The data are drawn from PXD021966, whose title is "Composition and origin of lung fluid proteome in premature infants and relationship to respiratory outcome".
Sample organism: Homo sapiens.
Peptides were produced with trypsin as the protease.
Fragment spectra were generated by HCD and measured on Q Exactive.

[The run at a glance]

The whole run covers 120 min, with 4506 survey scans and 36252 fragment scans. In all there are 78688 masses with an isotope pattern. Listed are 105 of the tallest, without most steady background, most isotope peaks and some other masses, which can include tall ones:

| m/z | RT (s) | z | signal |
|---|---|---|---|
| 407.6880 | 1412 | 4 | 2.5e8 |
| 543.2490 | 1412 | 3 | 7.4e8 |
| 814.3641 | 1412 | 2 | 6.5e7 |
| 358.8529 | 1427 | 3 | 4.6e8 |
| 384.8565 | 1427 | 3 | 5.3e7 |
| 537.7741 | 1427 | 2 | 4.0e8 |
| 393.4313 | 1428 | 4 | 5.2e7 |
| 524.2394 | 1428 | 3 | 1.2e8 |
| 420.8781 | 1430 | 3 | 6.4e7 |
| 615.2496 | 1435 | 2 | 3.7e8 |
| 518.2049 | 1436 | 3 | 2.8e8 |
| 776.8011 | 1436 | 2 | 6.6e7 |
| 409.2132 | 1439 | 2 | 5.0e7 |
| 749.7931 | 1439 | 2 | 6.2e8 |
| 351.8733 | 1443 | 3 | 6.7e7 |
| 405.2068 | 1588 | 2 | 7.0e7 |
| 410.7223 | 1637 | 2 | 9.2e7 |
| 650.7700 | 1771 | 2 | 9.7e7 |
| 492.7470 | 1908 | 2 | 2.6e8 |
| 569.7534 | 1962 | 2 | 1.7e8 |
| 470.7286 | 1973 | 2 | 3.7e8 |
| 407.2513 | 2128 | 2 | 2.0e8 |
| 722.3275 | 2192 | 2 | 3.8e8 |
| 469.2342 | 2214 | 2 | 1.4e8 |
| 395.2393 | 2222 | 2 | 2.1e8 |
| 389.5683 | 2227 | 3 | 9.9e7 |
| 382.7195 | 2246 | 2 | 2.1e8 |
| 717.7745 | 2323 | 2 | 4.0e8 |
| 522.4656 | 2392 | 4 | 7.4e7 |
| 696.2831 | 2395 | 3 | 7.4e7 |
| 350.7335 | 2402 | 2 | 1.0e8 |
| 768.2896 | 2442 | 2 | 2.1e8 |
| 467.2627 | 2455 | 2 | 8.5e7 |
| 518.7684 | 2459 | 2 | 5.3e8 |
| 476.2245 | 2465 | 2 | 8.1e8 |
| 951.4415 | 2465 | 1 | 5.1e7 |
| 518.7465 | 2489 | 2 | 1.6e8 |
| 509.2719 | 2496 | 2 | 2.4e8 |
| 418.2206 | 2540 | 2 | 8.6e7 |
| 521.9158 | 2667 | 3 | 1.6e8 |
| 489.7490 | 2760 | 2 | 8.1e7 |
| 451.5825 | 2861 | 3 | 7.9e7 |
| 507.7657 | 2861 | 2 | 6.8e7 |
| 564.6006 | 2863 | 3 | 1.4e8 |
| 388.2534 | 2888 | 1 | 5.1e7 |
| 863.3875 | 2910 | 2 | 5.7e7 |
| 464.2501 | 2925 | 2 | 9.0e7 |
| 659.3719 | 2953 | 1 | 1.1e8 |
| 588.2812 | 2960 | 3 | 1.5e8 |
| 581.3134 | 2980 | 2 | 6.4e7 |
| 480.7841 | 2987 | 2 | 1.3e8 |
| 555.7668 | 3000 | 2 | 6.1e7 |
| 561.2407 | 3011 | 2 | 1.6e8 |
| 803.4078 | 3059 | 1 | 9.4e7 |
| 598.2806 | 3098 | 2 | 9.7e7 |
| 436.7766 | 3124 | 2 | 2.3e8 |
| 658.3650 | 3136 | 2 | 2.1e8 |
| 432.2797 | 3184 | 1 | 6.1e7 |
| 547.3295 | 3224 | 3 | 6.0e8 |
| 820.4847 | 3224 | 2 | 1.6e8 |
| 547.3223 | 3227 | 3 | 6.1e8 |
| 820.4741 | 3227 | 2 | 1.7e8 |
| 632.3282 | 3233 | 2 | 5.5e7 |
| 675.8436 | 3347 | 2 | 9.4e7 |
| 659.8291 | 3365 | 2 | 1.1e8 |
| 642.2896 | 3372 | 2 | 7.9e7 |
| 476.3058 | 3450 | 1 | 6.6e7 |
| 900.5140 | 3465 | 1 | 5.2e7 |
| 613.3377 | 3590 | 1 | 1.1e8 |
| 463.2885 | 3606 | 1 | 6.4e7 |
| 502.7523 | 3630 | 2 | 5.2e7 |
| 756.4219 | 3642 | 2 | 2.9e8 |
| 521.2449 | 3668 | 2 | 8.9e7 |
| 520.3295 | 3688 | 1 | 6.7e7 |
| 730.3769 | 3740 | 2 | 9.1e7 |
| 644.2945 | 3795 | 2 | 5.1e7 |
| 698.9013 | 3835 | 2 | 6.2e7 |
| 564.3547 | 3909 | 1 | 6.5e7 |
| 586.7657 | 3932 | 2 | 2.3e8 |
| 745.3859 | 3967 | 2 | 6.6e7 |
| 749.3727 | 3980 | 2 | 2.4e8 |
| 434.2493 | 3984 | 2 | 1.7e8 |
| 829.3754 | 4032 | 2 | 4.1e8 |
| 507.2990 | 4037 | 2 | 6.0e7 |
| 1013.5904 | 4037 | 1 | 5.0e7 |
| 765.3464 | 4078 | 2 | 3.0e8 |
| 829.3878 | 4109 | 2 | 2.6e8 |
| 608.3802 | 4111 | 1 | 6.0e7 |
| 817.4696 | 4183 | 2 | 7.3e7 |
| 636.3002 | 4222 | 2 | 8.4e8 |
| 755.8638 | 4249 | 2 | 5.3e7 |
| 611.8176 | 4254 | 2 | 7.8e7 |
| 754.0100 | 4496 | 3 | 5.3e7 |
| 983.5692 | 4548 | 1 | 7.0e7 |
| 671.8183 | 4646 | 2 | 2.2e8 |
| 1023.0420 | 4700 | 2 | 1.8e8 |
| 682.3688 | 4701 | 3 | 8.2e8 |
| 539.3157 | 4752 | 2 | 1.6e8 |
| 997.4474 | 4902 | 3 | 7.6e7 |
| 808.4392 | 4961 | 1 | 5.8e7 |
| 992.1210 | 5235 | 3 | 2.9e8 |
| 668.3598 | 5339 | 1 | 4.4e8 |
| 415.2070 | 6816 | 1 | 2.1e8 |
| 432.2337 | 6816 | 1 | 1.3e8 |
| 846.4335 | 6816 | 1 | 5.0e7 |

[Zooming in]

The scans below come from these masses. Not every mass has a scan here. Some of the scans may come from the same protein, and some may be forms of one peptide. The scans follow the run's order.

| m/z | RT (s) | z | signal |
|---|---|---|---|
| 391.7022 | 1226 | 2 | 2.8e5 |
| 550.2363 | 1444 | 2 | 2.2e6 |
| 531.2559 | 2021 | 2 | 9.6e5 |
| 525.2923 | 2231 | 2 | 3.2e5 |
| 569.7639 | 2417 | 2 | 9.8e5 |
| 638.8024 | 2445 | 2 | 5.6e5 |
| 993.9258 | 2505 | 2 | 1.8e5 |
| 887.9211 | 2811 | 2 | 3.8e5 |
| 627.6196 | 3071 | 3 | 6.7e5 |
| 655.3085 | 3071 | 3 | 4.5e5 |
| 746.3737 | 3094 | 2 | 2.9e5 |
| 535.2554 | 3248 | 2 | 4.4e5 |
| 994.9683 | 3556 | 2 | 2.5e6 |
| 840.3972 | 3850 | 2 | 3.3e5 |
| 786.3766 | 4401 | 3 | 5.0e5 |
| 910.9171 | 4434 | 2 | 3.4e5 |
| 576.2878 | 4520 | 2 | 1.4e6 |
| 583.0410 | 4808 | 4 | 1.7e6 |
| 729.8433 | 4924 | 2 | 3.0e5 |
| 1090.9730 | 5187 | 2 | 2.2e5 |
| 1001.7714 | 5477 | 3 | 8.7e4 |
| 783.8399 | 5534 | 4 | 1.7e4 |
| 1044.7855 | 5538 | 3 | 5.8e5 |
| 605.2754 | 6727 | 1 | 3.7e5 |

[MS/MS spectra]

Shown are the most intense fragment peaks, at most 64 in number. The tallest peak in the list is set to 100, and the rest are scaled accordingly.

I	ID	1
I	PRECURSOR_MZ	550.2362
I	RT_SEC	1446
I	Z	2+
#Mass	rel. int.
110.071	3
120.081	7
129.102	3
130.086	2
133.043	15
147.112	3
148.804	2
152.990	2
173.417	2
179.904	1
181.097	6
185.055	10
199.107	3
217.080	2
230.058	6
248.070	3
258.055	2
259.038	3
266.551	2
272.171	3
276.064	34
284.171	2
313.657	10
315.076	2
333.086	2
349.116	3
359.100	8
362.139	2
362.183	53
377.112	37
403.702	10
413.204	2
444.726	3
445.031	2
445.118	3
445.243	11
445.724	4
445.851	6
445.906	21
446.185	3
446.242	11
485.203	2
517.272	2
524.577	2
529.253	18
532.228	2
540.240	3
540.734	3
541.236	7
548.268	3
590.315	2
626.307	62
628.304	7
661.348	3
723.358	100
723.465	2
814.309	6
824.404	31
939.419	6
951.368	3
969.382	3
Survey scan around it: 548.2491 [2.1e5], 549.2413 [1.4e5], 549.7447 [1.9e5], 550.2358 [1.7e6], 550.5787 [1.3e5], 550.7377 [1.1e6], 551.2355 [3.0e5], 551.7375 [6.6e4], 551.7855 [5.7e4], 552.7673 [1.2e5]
Explained peaks:
272.171  y2 +PR
529.253  y4 +PC(cam)
626.307  y5 +P
313.657  y5^2+
723.358  y6 +P
362.183  y6^2+
824.404  y7 +T
276.064  b2 +C(cam)D
377.112  b3 +T
403.702  y7-H2O^2+
258.055  b2-H2O
359.100  b3-H2O
133.043  a1
248.070  a2
349.116  a3
181.097  int TP-H2O
199.107  int TP
217.080  int DT
Top hit: C(cam)DTPPPC(cam)PR [very high]

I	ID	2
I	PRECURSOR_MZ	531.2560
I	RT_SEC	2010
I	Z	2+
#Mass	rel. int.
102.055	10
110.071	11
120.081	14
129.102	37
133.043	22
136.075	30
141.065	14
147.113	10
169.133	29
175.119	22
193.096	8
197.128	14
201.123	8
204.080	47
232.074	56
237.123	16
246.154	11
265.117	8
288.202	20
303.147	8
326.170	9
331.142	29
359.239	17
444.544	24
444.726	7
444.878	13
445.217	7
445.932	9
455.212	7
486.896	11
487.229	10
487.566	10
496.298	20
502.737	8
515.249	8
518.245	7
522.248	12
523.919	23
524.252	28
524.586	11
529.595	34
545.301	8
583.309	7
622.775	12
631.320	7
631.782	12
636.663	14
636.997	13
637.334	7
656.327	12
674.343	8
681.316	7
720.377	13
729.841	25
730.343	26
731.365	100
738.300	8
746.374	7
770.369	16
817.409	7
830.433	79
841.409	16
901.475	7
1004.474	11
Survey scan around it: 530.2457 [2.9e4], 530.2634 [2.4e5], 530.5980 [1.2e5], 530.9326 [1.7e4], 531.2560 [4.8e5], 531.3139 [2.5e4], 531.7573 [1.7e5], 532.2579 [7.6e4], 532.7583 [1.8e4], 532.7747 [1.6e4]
Explained peaks:
175.119  y1 +R
288.202  y2 +L
545.301  y4 +QE
674.343  y5 +E
731.365  y6 +G
830.433  y7 +V
901.475  y8 +A
232.074  b2 +C(cam)A
331.142  b3 +V
656.327  y5-H2O
133.043  a1
204.080  a2
303.147  a3
522.248  precursor-H2O^2+
102.055  imm E
Top hit: C(cam)AVGEQELR [very high]

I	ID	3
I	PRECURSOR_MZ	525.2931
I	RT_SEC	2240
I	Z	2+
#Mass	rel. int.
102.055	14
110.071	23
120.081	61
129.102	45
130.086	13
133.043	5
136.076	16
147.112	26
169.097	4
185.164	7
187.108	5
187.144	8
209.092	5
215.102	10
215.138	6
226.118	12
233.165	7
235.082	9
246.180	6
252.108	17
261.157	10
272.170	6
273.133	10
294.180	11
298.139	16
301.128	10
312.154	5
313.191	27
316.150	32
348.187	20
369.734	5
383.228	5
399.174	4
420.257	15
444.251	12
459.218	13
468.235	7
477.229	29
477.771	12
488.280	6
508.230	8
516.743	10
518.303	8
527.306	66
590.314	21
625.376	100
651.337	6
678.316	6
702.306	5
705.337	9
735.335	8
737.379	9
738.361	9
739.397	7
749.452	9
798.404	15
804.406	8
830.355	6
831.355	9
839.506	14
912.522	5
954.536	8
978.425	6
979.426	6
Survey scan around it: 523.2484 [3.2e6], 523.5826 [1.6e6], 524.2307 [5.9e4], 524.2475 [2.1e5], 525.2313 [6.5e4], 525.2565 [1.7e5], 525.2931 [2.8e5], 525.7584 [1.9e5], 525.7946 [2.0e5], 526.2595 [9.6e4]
Explained peaks:
147.112  y1 +K
246.180  y2 +V
749.452  y7
912.522  y8 +Y
301.128  b2 +HY
705.337  b6
804.406  b7 +V
129.102  y1-H2O
130.086  y1-NH3
273.133  a2
110.071  imm H
136.076  imm Y
Top hit: HYYAVAVVK [moderate]

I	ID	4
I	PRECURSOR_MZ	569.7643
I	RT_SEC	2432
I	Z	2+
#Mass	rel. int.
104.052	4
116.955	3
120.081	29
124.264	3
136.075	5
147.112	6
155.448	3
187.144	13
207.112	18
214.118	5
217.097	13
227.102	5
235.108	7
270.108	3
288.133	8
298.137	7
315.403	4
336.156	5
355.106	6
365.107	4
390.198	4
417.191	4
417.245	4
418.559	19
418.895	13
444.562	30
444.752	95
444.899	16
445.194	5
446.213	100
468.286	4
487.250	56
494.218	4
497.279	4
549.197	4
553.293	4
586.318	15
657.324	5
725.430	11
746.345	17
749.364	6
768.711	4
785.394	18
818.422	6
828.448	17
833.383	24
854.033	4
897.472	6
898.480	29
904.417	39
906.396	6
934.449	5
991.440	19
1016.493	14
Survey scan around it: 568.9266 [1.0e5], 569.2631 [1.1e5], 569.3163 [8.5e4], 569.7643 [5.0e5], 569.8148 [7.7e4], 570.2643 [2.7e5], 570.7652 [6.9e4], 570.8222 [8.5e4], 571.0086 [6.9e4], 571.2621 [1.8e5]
Explained peaks:
147.112  y1 +K
390.198  y4 +GAD
487.250  y5 +P
586.318  y6 +V
746.345  y7 +C(cam)
833.383  y8 +S
417.191  y8^2+
904.417  y9 +A
991.440  y10 +S
235.108  b2 +FS
217.097  b2-H2O
288.133  b3-H2O
207.112  a2
120.081  imm F
Top hit: FSASC(cam)VPGADK [very high]

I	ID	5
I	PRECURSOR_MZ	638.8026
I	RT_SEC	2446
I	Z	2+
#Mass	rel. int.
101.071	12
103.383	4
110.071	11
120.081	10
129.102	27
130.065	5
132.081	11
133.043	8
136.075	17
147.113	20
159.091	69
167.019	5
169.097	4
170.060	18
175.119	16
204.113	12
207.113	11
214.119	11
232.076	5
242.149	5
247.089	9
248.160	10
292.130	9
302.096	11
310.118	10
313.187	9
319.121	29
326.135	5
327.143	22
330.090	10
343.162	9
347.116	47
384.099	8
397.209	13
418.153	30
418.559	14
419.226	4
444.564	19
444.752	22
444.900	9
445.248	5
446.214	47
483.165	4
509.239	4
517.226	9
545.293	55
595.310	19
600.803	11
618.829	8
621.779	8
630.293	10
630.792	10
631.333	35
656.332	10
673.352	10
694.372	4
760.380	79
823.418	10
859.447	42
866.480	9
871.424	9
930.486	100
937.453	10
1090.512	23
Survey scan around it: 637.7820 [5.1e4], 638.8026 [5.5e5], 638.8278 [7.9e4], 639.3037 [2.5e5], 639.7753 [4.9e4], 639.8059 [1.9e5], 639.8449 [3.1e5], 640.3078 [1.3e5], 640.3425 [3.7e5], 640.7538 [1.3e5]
Explained peaks:
147.113  y1 +K
248.160  y2 +T
545.293  y5 +PEA
673.352  y6 +Q
760.380  y7 +S
859.447  y8 +V
930.486  y9 +A
1090.512  y10 +C(cam)
347.116  b2 +WC(cam)
418.153  b3 +A
517.226  b4 +V
129.102  y1-H2O
319.121  a2
630.293  precursor-NH3^2+
232.076  int C(cam)A
101.071  imm Q
133.043  imm C(cam)
159.091  imm W
630.792  precursor-NH3^2+ M+1
Top hit: WC(cam)AVSQPEATK [very high]

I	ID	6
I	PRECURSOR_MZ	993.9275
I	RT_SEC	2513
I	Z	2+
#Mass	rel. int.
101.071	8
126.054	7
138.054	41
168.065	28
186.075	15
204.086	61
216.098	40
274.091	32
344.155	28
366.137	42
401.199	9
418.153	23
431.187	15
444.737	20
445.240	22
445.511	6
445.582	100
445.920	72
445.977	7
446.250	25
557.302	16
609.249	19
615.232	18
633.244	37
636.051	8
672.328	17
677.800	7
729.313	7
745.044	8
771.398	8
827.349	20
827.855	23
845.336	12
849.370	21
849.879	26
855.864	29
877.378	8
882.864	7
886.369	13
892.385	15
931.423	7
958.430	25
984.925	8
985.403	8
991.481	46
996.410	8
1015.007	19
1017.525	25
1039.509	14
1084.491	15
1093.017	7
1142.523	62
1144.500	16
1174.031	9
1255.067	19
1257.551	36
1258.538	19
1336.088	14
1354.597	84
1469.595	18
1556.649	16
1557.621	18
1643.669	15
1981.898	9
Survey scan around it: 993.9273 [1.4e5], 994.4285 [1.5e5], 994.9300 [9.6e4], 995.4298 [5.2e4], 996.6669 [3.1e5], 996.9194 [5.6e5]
Explained peaks:
401.199  y4
557.302  y5 +R
672.328  y6 +D
771.398  y7 +V
931.423  y8 +C(cam)
1142.523  y10 +PN
1257.551  y11 +D
1354.597  y12 +P
677.800  y12^2+
1556.649  y14 +SD
1643.669  y15 +S
886.369  y16^2+ +Q
216.098  b2 +SQ
344.155  b3 +Q
431.187  b4 +S
633.244  b6 +SD
845.336  b8 +PD
877.378  y16-H2O^2+
615.232  b6-H2O
882.864  b16-H2O^2+
984.925  precursor-H2O^2+
985.403  precursor-NH3^2+
418.153  int QSSD
101.071  imm Q
Top hit: SQQSSDPDPNC(cam)VDRPVEG [very high]

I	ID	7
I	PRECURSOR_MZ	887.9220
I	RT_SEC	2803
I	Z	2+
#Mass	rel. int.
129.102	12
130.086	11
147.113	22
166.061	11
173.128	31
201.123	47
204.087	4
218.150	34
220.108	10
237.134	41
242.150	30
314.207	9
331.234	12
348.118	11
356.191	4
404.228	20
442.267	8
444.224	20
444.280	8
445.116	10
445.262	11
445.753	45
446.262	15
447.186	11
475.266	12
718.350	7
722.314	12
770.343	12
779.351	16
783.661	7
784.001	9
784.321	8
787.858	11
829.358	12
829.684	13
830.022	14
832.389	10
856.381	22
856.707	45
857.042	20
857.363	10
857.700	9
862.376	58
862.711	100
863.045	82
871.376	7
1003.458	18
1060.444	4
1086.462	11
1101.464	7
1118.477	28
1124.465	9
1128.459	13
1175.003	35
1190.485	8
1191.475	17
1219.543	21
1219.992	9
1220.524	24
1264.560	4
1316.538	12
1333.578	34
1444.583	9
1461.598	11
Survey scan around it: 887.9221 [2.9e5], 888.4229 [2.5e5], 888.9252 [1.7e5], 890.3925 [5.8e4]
Explained peaks:
147.113  y1 +K
218.150  y2 +A
404.228  y3 +W
475.266  y4 +A
718.350  y6 +NE
832.389  y7 +N
1003.458  y9 +GN
1118.477  y10 +D
1219.543  y11 +T
1333.578  y12 +N
787.858  y14^2+ +LQ
201.123  b2 +TV
314.207  b3 +L
442.267  b4 +Q
129.102  y1-H2O
130.086  y1-NH3
1101.464  y10-NH3
1316.538  y12-NH3
722.314  y13-H2O^2+
779.351  y14-NH3^2+
173.128  a2
356.191  int LQN
Top hit: TVLQNTDGNNNEAWAK [high]; TVIQNTDGNNNEAWAK [very low]

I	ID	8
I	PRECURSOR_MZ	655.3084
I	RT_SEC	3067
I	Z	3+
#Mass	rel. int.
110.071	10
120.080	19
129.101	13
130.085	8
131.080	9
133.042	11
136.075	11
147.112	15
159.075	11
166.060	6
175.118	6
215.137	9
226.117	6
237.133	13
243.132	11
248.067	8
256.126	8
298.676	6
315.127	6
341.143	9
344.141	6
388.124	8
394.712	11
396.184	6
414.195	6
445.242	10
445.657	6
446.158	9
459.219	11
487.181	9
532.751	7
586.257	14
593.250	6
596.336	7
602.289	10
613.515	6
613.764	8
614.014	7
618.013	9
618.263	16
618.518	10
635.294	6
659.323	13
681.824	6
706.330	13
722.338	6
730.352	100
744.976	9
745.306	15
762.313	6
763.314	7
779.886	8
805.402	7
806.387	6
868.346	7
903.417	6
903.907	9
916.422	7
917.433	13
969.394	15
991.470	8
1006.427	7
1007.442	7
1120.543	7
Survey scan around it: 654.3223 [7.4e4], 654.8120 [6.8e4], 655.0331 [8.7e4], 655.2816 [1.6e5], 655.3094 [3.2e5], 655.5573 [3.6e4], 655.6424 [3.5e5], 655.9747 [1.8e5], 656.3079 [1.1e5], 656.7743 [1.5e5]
Explained peaks:
175.118  y1 +R
659.323  y5
806.387  y6 +F
991.470  y8 +GQ
681.824  y12^2+
730.352  y13^2+ +P
779.886  y14^2+ +V
903.417  y16^2+ +SC(cam)
159.075  b2 +SA
459.219  y7-NH3^2+
388.124  b4-H2O
131.080  a2
226.117  int PGA
341.143  int PGAD
120.080  imm F
133.042  imm C(cam)
Top hit: SASC(cam)VPGADKGQFPNLC(cam)R [high]

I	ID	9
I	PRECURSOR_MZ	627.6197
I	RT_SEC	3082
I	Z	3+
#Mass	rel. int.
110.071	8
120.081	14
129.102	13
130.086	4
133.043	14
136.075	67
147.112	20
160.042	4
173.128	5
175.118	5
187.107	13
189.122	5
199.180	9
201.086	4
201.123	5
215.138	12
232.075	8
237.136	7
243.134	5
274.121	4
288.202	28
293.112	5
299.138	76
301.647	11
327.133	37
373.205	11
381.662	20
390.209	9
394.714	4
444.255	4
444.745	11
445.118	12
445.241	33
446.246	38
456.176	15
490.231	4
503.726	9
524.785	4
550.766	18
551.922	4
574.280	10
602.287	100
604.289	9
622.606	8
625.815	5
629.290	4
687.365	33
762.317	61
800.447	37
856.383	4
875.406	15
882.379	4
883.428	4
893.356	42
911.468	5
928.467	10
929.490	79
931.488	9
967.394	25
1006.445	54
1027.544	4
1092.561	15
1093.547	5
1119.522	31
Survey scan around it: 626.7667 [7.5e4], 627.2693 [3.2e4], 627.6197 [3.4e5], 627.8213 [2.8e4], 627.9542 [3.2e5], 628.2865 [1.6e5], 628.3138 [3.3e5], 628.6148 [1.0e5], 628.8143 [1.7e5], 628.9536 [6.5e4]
Explained peaks:
175.118  y1 +R
390.209  y3 +NT
602.287  y5 +PD
301.647  y5^2+
762.317  y6 +C(cam)
381.662  y6^2+
875.406  y7 +L
201.086  b2 +AE
893.356  b7
1006.445  b8 +L
503.726  b8^2+
1119.522  b9 +L
133.043  imm C(cam)
136.075  imm Y
Top hit: AERDEYELLC(cam)PDNTR [very high]

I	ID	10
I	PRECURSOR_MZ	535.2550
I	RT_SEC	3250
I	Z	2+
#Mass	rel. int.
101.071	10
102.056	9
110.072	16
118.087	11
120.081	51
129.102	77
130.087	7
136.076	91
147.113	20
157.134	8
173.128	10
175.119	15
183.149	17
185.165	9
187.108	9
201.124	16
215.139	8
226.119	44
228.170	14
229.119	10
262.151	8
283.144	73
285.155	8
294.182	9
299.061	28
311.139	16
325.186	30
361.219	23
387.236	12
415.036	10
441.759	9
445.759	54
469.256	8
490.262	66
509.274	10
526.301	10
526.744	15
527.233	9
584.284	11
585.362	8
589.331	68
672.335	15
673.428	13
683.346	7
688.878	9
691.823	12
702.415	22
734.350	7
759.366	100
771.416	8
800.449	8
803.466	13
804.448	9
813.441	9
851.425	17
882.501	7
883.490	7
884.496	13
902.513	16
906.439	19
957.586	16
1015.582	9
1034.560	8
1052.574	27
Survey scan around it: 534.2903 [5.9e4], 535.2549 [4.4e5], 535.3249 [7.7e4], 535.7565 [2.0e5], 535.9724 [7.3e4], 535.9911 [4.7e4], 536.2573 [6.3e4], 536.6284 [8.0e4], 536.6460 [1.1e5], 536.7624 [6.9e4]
Explained peaks:
147.113  y1 +K
294.182  y2 +F
509.274  y5 +SGA
672.335  y6 +Y
759.366  y7 +S
906.439  y8 +F
311.139  b2 +YF
129.102  y1-H2O
130.087  y1-NH3
283.144  a2
526.744  precursor-NH3^2+
120.081  imm F
136.076  imm Y
Top hit: YFSYSGAFK [very high]

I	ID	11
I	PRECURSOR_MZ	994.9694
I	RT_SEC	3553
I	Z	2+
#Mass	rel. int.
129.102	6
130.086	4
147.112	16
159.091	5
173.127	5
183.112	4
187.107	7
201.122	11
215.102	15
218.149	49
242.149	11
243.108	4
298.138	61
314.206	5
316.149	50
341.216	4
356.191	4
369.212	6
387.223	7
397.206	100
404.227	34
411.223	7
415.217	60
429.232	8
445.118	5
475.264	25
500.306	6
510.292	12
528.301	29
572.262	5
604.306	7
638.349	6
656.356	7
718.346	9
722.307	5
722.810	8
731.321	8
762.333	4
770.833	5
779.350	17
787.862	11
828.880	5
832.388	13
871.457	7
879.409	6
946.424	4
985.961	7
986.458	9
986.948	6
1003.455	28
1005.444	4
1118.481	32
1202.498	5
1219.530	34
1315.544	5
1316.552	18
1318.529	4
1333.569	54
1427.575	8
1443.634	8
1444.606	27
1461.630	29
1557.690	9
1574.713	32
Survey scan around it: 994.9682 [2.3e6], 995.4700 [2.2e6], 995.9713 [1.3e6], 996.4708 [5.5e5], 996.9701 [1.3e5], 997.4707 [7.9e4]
Against scan 7, the neutral mass is about 214.09 Da heavier. Shared peaks include that scan's y4, y6, y7, y9, y10, y11, y12 and y14^2+. Moved by the same mass: that scan's b2 to 415.217 (b4 here), b3 to 528.301 (b5 here), b4 to 656.356 (b6 here).
Explained peaks:
147.112  y1 +K
218.149  y2 +A
404.227  y3 +W
475.264  y4 +A
604.306  y5 +E
718.346  y6 +N
832.388  y7 +N
1003.455  y9 +GN
1118.481  y10 +D
1219.530  y11 +T
1333.569  y12 +N
1461.630  y13 +Q
731.321  y13^2+
1574.713  y14 +L
787.862  y14^2+
215.102  b2 +DV
316.149  b3 +T
415.217  b4 +V
528.301  b5 +L
656.356  b6 +Q
129.102  y1-H2O
130.086  y1-NH3
201.122  y2-NH3
1202.498  y11-NH3
1316.552  y12-NH3
1444.606  y13-NH3
722.307  y13-H2O^2+
722.810  y13-NH3^2+
1557.690  y14-NH3
779.350  y14-NH3^2+
828.880  y15-NH3^2+
879.409  y16-NH3^2+
298.138  b3-H2O
397.206  b4-H2O
510.292  b5-H2O
638.349  b6-H2O
187.107  a2
387.223  a4
500.306  a5
985.961  precursor-H2O^2+
986.458  precursor-NH3^2+
242.149  int LQ
243.108  int QN
314.206  int TVL
341.216  int VLQ
356.191  int LQN
159.091  imm W
Top hit: DVTVLQNTDGNNNEAWAK [very high]

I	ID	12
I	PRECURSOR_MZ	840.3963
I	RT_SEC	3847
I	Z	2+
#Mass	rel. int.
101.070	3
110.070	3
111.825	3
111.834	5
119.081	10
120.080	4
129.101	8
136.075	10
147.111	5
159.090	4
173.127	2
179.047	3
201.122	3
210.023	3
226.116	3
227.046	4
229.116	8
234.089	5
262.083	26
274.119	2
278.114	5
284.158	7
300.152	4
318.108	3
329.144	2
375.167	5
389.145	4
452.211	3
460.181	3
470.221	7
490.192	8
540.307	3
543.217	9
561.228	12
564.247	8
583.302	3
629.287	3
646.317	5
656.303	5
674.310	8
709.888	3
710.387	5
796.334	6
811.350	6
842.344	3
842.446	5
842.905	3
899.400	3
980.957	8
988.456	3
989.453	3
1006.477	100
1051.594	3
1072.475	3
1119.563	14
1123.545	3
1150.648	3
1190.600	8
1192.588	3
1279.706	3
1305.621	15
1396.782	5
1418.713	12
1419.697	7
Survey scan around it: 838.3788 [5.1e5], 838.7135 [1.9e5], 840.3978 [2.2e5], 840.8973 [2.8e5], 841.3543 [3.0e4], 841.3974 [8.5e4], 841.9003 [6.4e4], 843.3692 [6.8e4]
Explained peaks:
147.111  y1 +K
1006.477  y9
1119.563  y10 +L
1190.600  y11 +A
1305.621  y12 +D
1418.713  y13 +I
262.083  b2 +TC(cam)
375.167  b3 +I
490.192  b4 +D
561.228  b5 +A
674.310  b6 +L
129.101  y1-H2O
989.453  y9-NH3
543.217  b5-H2O
656.303  b6-H2O
234.089  a2
646.317  a6
201.122  int ID-CO
229.116  int ID
274.119  int C(cam)I
300.152  int IDA
389.145  int C(cam)ID
460.181  int C(cam)IDA
Top hit: TC(cam)IDALPLTMNSSEK [high]

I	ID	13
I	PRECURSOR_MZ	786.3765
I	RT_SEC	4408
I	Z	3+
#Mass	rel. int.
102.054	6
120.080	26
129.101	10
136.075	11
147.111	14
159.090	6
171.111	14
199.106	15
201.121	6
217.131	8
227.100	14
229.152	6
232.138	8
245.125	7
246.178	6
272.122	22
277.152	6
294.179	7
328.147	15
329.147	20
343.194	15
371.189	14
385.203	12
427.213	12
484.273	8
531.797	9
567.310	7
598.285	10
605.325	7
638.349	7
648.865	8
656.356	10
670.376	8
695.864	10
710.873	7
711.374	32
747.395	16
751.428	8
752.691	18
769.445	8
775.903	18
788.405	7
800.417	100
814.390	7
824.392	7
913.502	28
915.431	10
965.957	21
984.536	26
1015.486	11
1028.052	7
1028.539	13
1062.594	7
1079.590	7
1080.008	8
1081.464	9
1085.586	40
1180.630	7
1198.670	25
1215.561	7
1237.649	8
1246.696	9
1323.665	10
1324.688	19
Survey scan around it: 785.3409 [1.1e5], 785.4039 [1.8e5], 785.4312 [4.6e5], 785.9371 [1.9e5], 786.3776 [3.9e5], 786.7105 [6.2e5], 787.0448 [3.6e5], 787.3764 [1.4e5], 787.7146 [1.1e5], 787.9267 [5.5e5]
Explained peaks:
147.111  y1 +K
294.179  y2 +F
747.395  y6
1215.561  y10
814.390  y14^2+
915.431  y16^2+ +CV
965.957  y17^2+ +T
1015.486  y18^2+ +V
1080.008  y19^2+ +E
752.691  y20^3+ +P
199.106  b2 +TP
328.147  b3 +E
427.213  b4 +V
129.101  y1-H2O
277.152  y2-NH3
171.111  a2
102.054  imm E
120.080  imm F
Top hit: TPEVTCVVVDVSHEDPEVQFK [high]

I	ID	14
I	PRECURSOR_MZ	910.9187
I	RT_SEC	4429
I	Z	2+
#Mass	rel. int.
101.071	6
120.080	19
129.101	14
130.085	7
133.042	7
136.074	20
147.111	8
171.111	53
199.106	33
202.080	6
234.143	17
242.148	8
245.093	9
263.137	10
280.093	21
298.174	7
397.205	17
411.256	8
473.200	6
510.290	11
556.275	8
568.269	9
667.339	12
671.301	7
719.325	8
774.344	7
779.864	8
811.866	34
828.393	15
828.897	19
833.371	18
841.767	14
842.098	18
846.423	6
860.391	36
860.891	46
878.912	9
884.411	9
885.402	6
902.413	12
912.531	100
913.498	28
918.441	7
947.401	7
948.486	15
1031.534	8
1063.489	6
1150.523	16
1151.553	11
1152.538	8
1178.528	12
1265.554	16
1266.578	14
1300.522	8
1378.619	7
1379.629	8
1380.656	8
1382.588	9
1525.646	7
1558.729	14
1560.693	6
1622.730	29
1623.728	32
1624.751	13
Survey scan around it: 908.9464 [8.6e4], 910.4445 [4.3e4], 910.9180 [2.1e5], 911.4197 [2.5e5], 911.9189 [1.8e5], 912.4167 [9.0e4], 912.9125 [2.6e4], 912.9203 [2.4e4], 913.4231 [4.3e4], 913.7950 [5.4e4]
Explained peaks:
147.111  y1 +K
234.143  y2 +S
397.205  y3 +Y
510.290  y4 +L
948.486  y8
1063.489  y9 +D
1150.523  y10 +S
1265.554  y11 +D
1622.730  y14 +PM(ox)L
811.866  y14^2+
860.391  y15^2+ +P
199.106  b2 +TP
556.275  b5 +PM(ox)L
671.301  b6 +D
129.101  y1-H2O
130.085  y1-NH3
1558.729  y14-CH4SO
779.864  y14-CH4SO^2+
828.393  y15-CH4SO^2+
171.111  a2
878.912  precursor-CH4SO^2+
902.413  precursor-NH3^2+
473.200  int PM(ox)LD
120.080  imm F
136.074  imm Y
828.897  y15-CH4SO^2+ M+1
860.891  y15^2+ M+1
1623.728  y14 M+1
Top hit: TPPM(ox)LDSDGSFFLYSK [high]; TPP(ox)MLDSDGSFFLYSK [very low]

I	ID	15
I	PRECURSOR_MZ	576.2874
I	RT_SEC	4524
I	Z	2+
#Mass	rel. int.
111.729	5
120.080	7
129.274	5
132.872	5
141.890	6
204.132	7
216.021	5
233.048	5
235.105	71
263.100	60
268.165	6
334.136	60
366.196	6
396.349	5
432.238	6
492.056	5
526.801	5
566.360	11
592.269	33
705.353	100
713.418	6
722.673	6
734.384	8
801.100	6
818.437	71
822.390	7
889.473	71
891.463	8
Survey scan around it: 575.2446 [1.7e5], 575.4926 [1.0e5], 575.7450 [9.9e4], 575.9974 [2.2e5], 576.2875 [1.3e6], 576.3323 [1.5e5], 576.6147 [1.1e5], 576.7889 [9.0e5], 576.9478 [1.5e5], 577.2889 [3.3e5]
Explained peaks:
204.132  y2 +GK
432.238  y4 +LD
592.269  y5 +C(cam)
705.353  y6 +L
818.437  y7 +L
889.473  y8 +A
263.100  b2 +DF
334.136  b3 +A
235.105  a2
120.080  imm F
Top hit: DFALLC(cam)LDGK [very high]

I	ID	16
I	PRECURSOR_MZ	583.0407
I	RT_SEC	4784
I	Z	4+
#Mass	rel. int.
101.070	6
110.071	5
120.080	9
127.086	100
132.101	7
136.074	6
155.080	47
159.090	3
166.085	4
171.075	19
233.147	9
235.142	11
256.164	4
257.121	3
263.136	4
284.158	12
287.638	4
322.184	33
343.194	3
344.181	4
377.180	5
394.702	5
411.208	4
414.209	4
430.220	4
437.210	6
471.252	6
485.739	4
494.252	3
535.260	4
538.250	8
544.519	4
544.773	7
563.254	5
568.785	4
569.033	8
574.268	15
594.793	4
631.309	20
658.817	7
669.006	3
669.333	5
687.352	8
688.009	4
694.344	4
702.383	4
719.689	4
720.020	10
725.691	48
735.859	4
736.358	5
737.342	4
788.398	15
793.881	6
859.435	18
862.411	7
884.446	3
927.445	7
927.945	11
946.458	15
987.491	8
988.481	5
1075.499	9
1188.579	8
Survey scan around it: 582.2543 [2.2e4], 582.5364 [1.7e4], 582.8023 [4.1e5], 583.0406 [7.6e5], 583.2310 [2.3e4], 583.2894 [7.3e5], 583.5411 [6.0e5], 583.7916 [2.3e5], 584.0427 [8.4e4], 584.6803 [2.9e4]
Explained peaks:
322.184  y2 +FR
735.859  y12^2+
414.209  b3 +IHY
859.435  b7
430.220  b7^2+
988.481  b8 +E
485.739  b8-H2O^2+
110.071  imm H
120.080  imm F
136.074  imm Y
736.358  y12^2+ M+1
Top hit: IHYHNPPELAMEALEVYFR [low]

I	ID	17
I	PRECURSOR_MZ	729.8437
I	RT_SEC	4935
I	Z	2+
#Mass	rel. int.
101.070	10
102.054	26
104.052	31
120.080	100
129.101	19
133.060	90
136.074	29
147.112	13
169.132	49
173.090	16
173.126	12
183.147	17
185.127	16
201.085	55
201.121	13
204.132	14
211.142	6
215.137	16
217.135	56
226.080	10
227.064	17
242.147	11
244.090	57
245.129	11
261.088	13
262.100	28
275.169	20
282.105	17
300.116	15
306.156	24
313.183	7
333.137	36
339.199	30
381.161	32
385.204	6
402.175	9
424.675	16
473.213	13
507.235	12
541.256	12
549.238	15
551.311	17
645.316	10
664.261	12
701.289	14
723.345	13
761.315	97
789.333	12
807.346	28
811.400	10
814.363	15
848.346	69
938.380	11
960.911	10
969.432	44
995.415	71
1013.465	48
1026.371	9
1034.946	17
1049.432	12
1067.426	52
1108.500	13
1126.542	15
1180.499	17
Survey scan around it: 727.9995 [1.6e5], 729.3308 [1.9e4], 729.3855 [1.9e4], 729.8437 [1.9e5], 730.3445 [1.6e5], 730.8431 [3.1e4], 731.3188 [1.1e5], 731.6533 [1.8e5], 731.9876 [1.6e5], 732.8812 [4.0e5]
Explained peaks:
133.060  y1 +N
262.100  y2 +E
333.137  y3 +A
645.316  y6 +QAI
300.116  b3 +DSP
541.256  b5 +IQ
701.289  b6 +C(cam)
814.363  b7 +I
1013.465  b9 +QA
1126.542  b10 +I
244.090  y2-H2O
282.105  b3-H2O
313.183  int IQA
339.199  int PIQ
385.204  int AIAE
402.175  int IQC(cam)
473.213  int C(cam)IQA
101.070  imm Q
102.054  imm E
Top hit: DSPIQC(cam)IQAIAEN [very high]

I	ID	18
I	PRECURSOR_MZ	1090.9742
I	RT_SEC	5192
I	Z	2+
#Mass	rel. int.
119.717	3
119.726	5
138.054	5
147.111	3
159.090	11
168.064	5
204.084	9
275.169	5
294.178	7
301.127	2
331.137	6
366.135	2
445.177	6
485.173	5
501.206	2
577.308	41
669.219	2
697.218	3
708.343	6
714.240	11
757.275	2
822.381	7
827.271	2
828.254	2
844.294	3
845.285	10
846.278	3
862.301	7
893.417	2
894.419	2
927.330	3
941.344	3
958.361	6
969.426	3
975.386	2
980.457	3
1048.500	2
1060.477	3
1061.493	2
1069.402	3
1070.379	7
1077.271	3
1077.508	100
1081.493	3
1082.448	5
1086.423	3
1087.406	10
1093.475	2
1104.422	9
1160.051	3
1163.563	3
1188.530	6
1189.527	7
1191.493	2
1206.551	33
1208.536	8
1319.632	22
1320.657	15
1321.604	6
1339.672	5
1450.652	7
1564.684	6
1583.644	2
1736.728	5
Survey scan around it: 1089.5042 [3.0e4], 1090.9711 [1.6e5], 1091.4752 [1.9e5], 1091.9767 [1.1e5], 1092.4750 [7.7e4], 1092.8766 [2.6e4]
Explained peaks:
147.111  y1 +K
294.178  y2 +F
577.308  y4 +PW
708.343  y5 +M
822.381  y6 +N
893.417  y7 +A
980.457  y8 +S
1077.508  y9 +P
1206.551  y10 +E
1319.632  y11 +L
1450.652  y12 +M
331.137  b3 +SGW
445.177  b4 +N
862.301  b8
975.386  b9 +L
1104.422  b10 +E
1060.477  y9-NH3
1188.530  y10-H2O
1189.527  y10-NH3
485.173  b5-NH3
714.240  b7-NH3
844.294  b8-H2O
845.285  b8-NH3
958.361  b9-NH3
1086.423  b10-H2O
1087.406  b10-NH3
1082.448  precursor-NH3^2+
301.127  int WN
501.206  int PSANM
159.090  imm W
894.419  y7 M+1
Top hit: SGWNGDNMLEPSANMPWFK [very high]

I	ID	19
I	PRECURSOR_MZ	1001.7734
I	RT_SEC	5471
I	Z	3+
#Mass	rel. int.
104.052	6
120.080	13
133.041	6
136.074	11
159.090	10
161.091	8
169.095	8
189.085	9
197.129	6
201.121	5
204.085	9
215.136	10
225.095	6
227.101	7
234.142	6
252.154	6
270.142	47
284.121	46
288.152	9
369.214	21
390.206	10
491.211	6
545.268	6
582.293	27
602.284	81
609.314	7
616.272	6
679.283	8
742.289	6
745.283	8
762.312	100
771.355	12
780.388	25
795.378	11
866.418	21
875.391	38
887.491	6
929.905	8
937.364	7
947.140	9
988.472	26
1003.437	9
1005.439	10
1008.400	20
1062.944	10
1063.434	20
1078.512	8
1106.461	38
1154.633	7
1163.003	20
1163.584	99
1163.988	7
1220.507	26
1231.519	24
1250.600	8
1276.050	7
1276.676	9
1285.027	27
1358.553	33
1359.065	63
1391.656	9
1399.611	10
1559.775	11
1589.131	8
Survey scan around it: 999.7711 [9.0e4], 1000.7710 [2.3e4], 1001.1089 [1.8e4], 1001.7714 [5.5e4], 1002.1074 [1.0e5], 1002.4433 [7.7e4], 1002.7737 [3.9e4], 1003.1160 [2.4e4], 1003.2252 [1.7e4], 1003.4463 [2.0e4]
Compared with scan 9, this peptide measures about 1122.46 Da heavier. The peaks in common include scan 9's y3, y5, y6 and y7.
Explained peaks:
390.206  y3 +NTR
602.284  y5 +PD
762.312  y6 +C(cam)
875.391  y7 +L
988.472  y8 +L
1005.439  y16^2+
1062.944  y17^2+ +D
1106.461  y18^2+ +S
1163.003  y19^2+ +L
1220.507  y20^2+ +D
1285.027  y21^2+ +E
1358.553  y22^2+ +F
189.085  b2 +ST
288.152  b3 +V
679.283  b6 +FED
1008.400  b17^2+
745.283  y6-NH3
1276.050  y21-H2O^2+
1399.611  y23-NH3^2+
270.142  b3-H2O
161.091  a2
201.121  int TV
491.211  int VFED
120.080  imm F
133.041  imm C(cam)
136.074  imm Y
1359.065  y22^2+ M+1
Top hit: STVFEDLSDEAERDEYELLC(cam)PDNTR [high]

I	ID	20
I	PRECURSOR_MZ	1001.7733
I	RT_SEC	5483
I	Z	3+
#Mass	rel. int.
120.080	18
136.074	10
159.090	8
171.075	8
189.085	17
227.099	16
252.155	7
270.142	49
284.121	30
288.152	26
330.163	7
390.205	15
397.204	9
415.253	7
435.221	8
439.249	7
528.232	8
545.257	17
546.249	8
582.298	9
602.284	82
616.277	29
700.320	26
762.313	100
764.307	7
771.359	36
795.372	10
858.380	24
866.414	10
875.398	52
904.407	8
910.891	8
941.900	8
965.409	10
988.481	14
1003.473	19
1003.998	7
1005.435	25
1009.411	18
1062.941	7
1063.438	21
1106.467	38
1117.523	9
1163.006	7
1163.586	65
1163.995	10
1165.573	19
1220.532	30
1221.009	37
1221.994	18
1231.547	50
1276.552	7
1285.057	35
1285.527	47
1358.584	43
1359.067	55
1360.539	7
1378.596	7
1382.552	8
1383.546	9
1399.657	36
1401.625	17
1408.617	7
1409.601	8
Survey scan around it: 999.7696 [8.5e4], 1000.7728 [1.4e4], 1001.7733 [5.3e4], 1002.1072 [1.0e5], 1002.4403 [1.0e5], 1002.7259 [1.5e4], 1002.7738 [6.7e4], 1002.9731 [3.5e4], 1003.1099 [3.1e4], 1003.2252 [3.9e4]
The same precursor as scan 19 and at about the same time. Shared peaks include that scan's y6, y7, y8, y16^2+, y17^2+, y18^2+, y19^2+ and y20^2+.
Explained peaks:
390.205  y3 +NTR
602.284  y5 +PD
762.313  y6 +C(cam)
875.398  y7 +L
988.481  y8 +L
1117.523  y9 +E
1005.435  y16^2+
1062.941  y17^2+ +D
1106.467  y18^2+ +S
1163.006  y19^2+ +L
1220.532  y20^2+ +D
1285.057  y21^2+ +E
1358.584  y22^2+ +F
189.085  b2 +ST
288.152  b3 +V
435.221  b4 +F
858.380  y7-NH3
171.075  b2-H2O
270.142  b3-H2O
546.249  b5-H2O
120.080  imm F
136.074  imm Y
Top hit: STVFEDLSDEAERDEYELLC(cam)PDNTR [very high]

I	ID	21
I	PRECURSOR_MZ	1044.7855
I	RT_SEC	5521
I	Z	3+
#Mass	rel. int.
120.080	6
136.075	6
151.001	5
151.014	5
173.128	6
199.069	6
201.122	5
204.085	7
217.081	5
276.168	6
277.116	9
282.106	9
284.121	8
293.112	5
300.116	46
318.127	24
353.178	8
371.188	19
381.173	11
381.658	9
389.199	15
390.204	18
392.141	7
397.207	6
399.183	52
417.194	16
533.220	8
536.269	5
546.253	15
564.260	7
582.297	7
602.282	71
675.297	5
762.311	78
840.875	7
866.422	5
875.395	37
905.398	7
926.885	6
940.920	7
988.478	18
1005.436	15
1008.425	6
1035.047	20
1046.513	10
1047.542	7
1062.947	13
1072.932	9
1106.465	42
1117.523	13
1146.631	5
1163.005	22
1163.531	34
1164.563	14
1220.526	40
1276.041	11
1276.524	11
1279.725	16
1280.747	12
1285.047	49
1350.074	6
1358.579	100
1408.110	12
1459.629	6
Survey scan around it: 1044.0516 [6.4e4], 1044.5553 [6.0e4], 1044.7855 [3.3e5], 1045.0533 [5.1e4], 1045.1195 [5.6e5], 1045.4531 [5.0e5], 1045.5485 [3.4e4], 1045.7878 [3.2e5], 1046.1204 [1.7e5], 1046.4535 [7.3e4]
Against scan 19, this peptide measures about 129.04 Da heavier. The peaks in common include scan 19's y8, y16^2+, y17^2+, y18^2+, y19^2+, y20^2+, y21^2+ and y22^2+. Shifted by that mass, divided by the ion's charge: scan 19's b2 to 318.127 (b3 here), b3 to 417.194 (b4 here), b17^2+ to 1072.932 (b18^2+ here).
Explained peaks:
276.168  y2 +TR
390.204  y3 +N
602.282  y5 +PD
762.311  y6 +C(cam)
381.658  y6^2+
875.395  y7 +L
988.478  y8 +L
1117.523  y9 +E
840.875  y13^2+
905.398  y14^2+ +E
940.920  y15^2+ +A
1005.436  y16^2+ +E
1062.947  y17^2+ +D
1106.465  y18^2+ +S
1163.005  y19^2+ +L
1220.526  y20^2+ +D
1285.047  y21^2+ +E
1358.579  y22^2+ +F
1408.110  y23^2+ +V
217.081  b2 +ES
318.127  b3 +T
417.194  b4 +V
564.260  b5 +F
926.885  b16^2+
1008.425  b17^2+ +Y
1072.932  b18^2+ +E
1276.041  y21-H2O^2+
1276.524  y21-NH3^2+
1350.074  y22-NH3^2+
199.069  b2-H2O
300.116  b3-H2O
399.183  b4-H2O
546.253  b5-H2O
675.297  b6-H2O
389.199  a4
536.269  a5
173.128  int TV-CO
201.122  int TV
277.116  int FE
293.112  int EY
392.141  int FED
120.080  imm F
136.075  imm Y
Top hit: ESTVFEDLSDEAERDEYELLC(cam)PDNTR [very high]

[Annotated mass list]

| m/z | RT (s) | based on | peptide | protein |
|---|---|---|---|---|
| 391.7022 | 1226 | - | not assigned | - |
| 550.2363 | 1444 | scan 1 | C(cam)DTPPPC(cam)PR | IGHG3 |
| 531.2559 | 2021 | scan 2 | C(cam)AVGEQELR | LTF |
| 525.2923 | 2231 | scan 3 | HYYAVAVVK (uncertain) | LTF, if the peptide is right |
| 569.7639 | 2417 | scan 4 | FSASC(cam)VPGADK | LTF |
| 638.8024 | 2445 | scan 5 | WC(cam)AVSQPEATK | LTF |
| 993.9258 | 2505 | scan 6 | SQQSSDPDPNC(cam)VDRPVEG | LTF |
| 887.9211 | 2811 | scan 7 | TVLQNTDGNNNEAWAK | LTF |
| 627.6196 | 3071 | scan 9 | AERDEYELLC(cam)PDNTR | LTF |
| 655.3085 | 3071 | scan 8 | SASC(cam)VPGADKGQFPNLC(cam)R | LTF |
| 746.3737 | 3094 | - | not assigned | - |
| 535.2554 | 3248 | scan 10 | YFSYSGAFK | LTF |
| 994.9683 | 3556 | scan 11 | DVTVLQNTDGNNNEAWAK | LTF |
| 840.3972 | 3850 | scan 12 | TC(cam)IDALPLTMNSSEK | STEAP4 |
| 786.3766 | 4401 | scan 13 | TPEVTCVVVDVSHEDPEVQFK | IGHG3 |
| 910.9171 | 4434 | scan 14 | TPPM(ox)LDSDGSFFLYSK (site uncertain) | IGHG3 (or a close relative) |
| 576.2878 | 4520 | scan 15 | DFALLC(cam)LDGK | LTF |
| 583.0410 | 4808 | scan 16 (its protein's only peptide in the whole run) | IHYHNPPELAMEALEVYFR (only a guess) | CABIN1, if the peptide is right (rests on one peptide) |
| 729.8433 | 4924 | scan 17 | DSPIQC(cam)IQAIAEN | LTF |
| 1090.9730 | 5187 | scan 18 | SGWNGDNMLEPSANMPWFK | EEF1A1 (or a close relative) |
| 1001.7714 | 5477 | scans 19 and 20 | STVFEDLSDEAERDEYELLC(cam)PDNTR | LTF |
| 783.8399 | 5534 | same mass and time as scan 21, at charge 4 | ESTVFEDLSDEAERDEYELLC(cam)PDNTR | LTF |
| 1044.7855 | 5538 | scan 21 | ESTVFEDLSDEAERDEYELLC(cam)PDNTR | LTF |
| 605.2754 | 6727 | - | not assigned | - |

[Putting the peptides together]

- Scans 1, 13 and 14: 3 peptides of Immunoglobulin heavy constant gamma 3 (IGHG3, P01860). These scans cover residues 120-128, 186-206 and 324-339 of its 446 residues. 1 of the peptides could also come from a close relative.
- Scans 2, 4, 5, 6, 7, 8, 9, 10, 11, 15, 17, 19, 20 and 21: 13 peptides of Lactotransferrin (LTF, P02788). These scans cover residues 27-37, 59-71, 172-190, 208-216, 230-255, 367-375, 436-453, 566-583 and 589-598 of its 710 residues. Scan 3 may belong here too.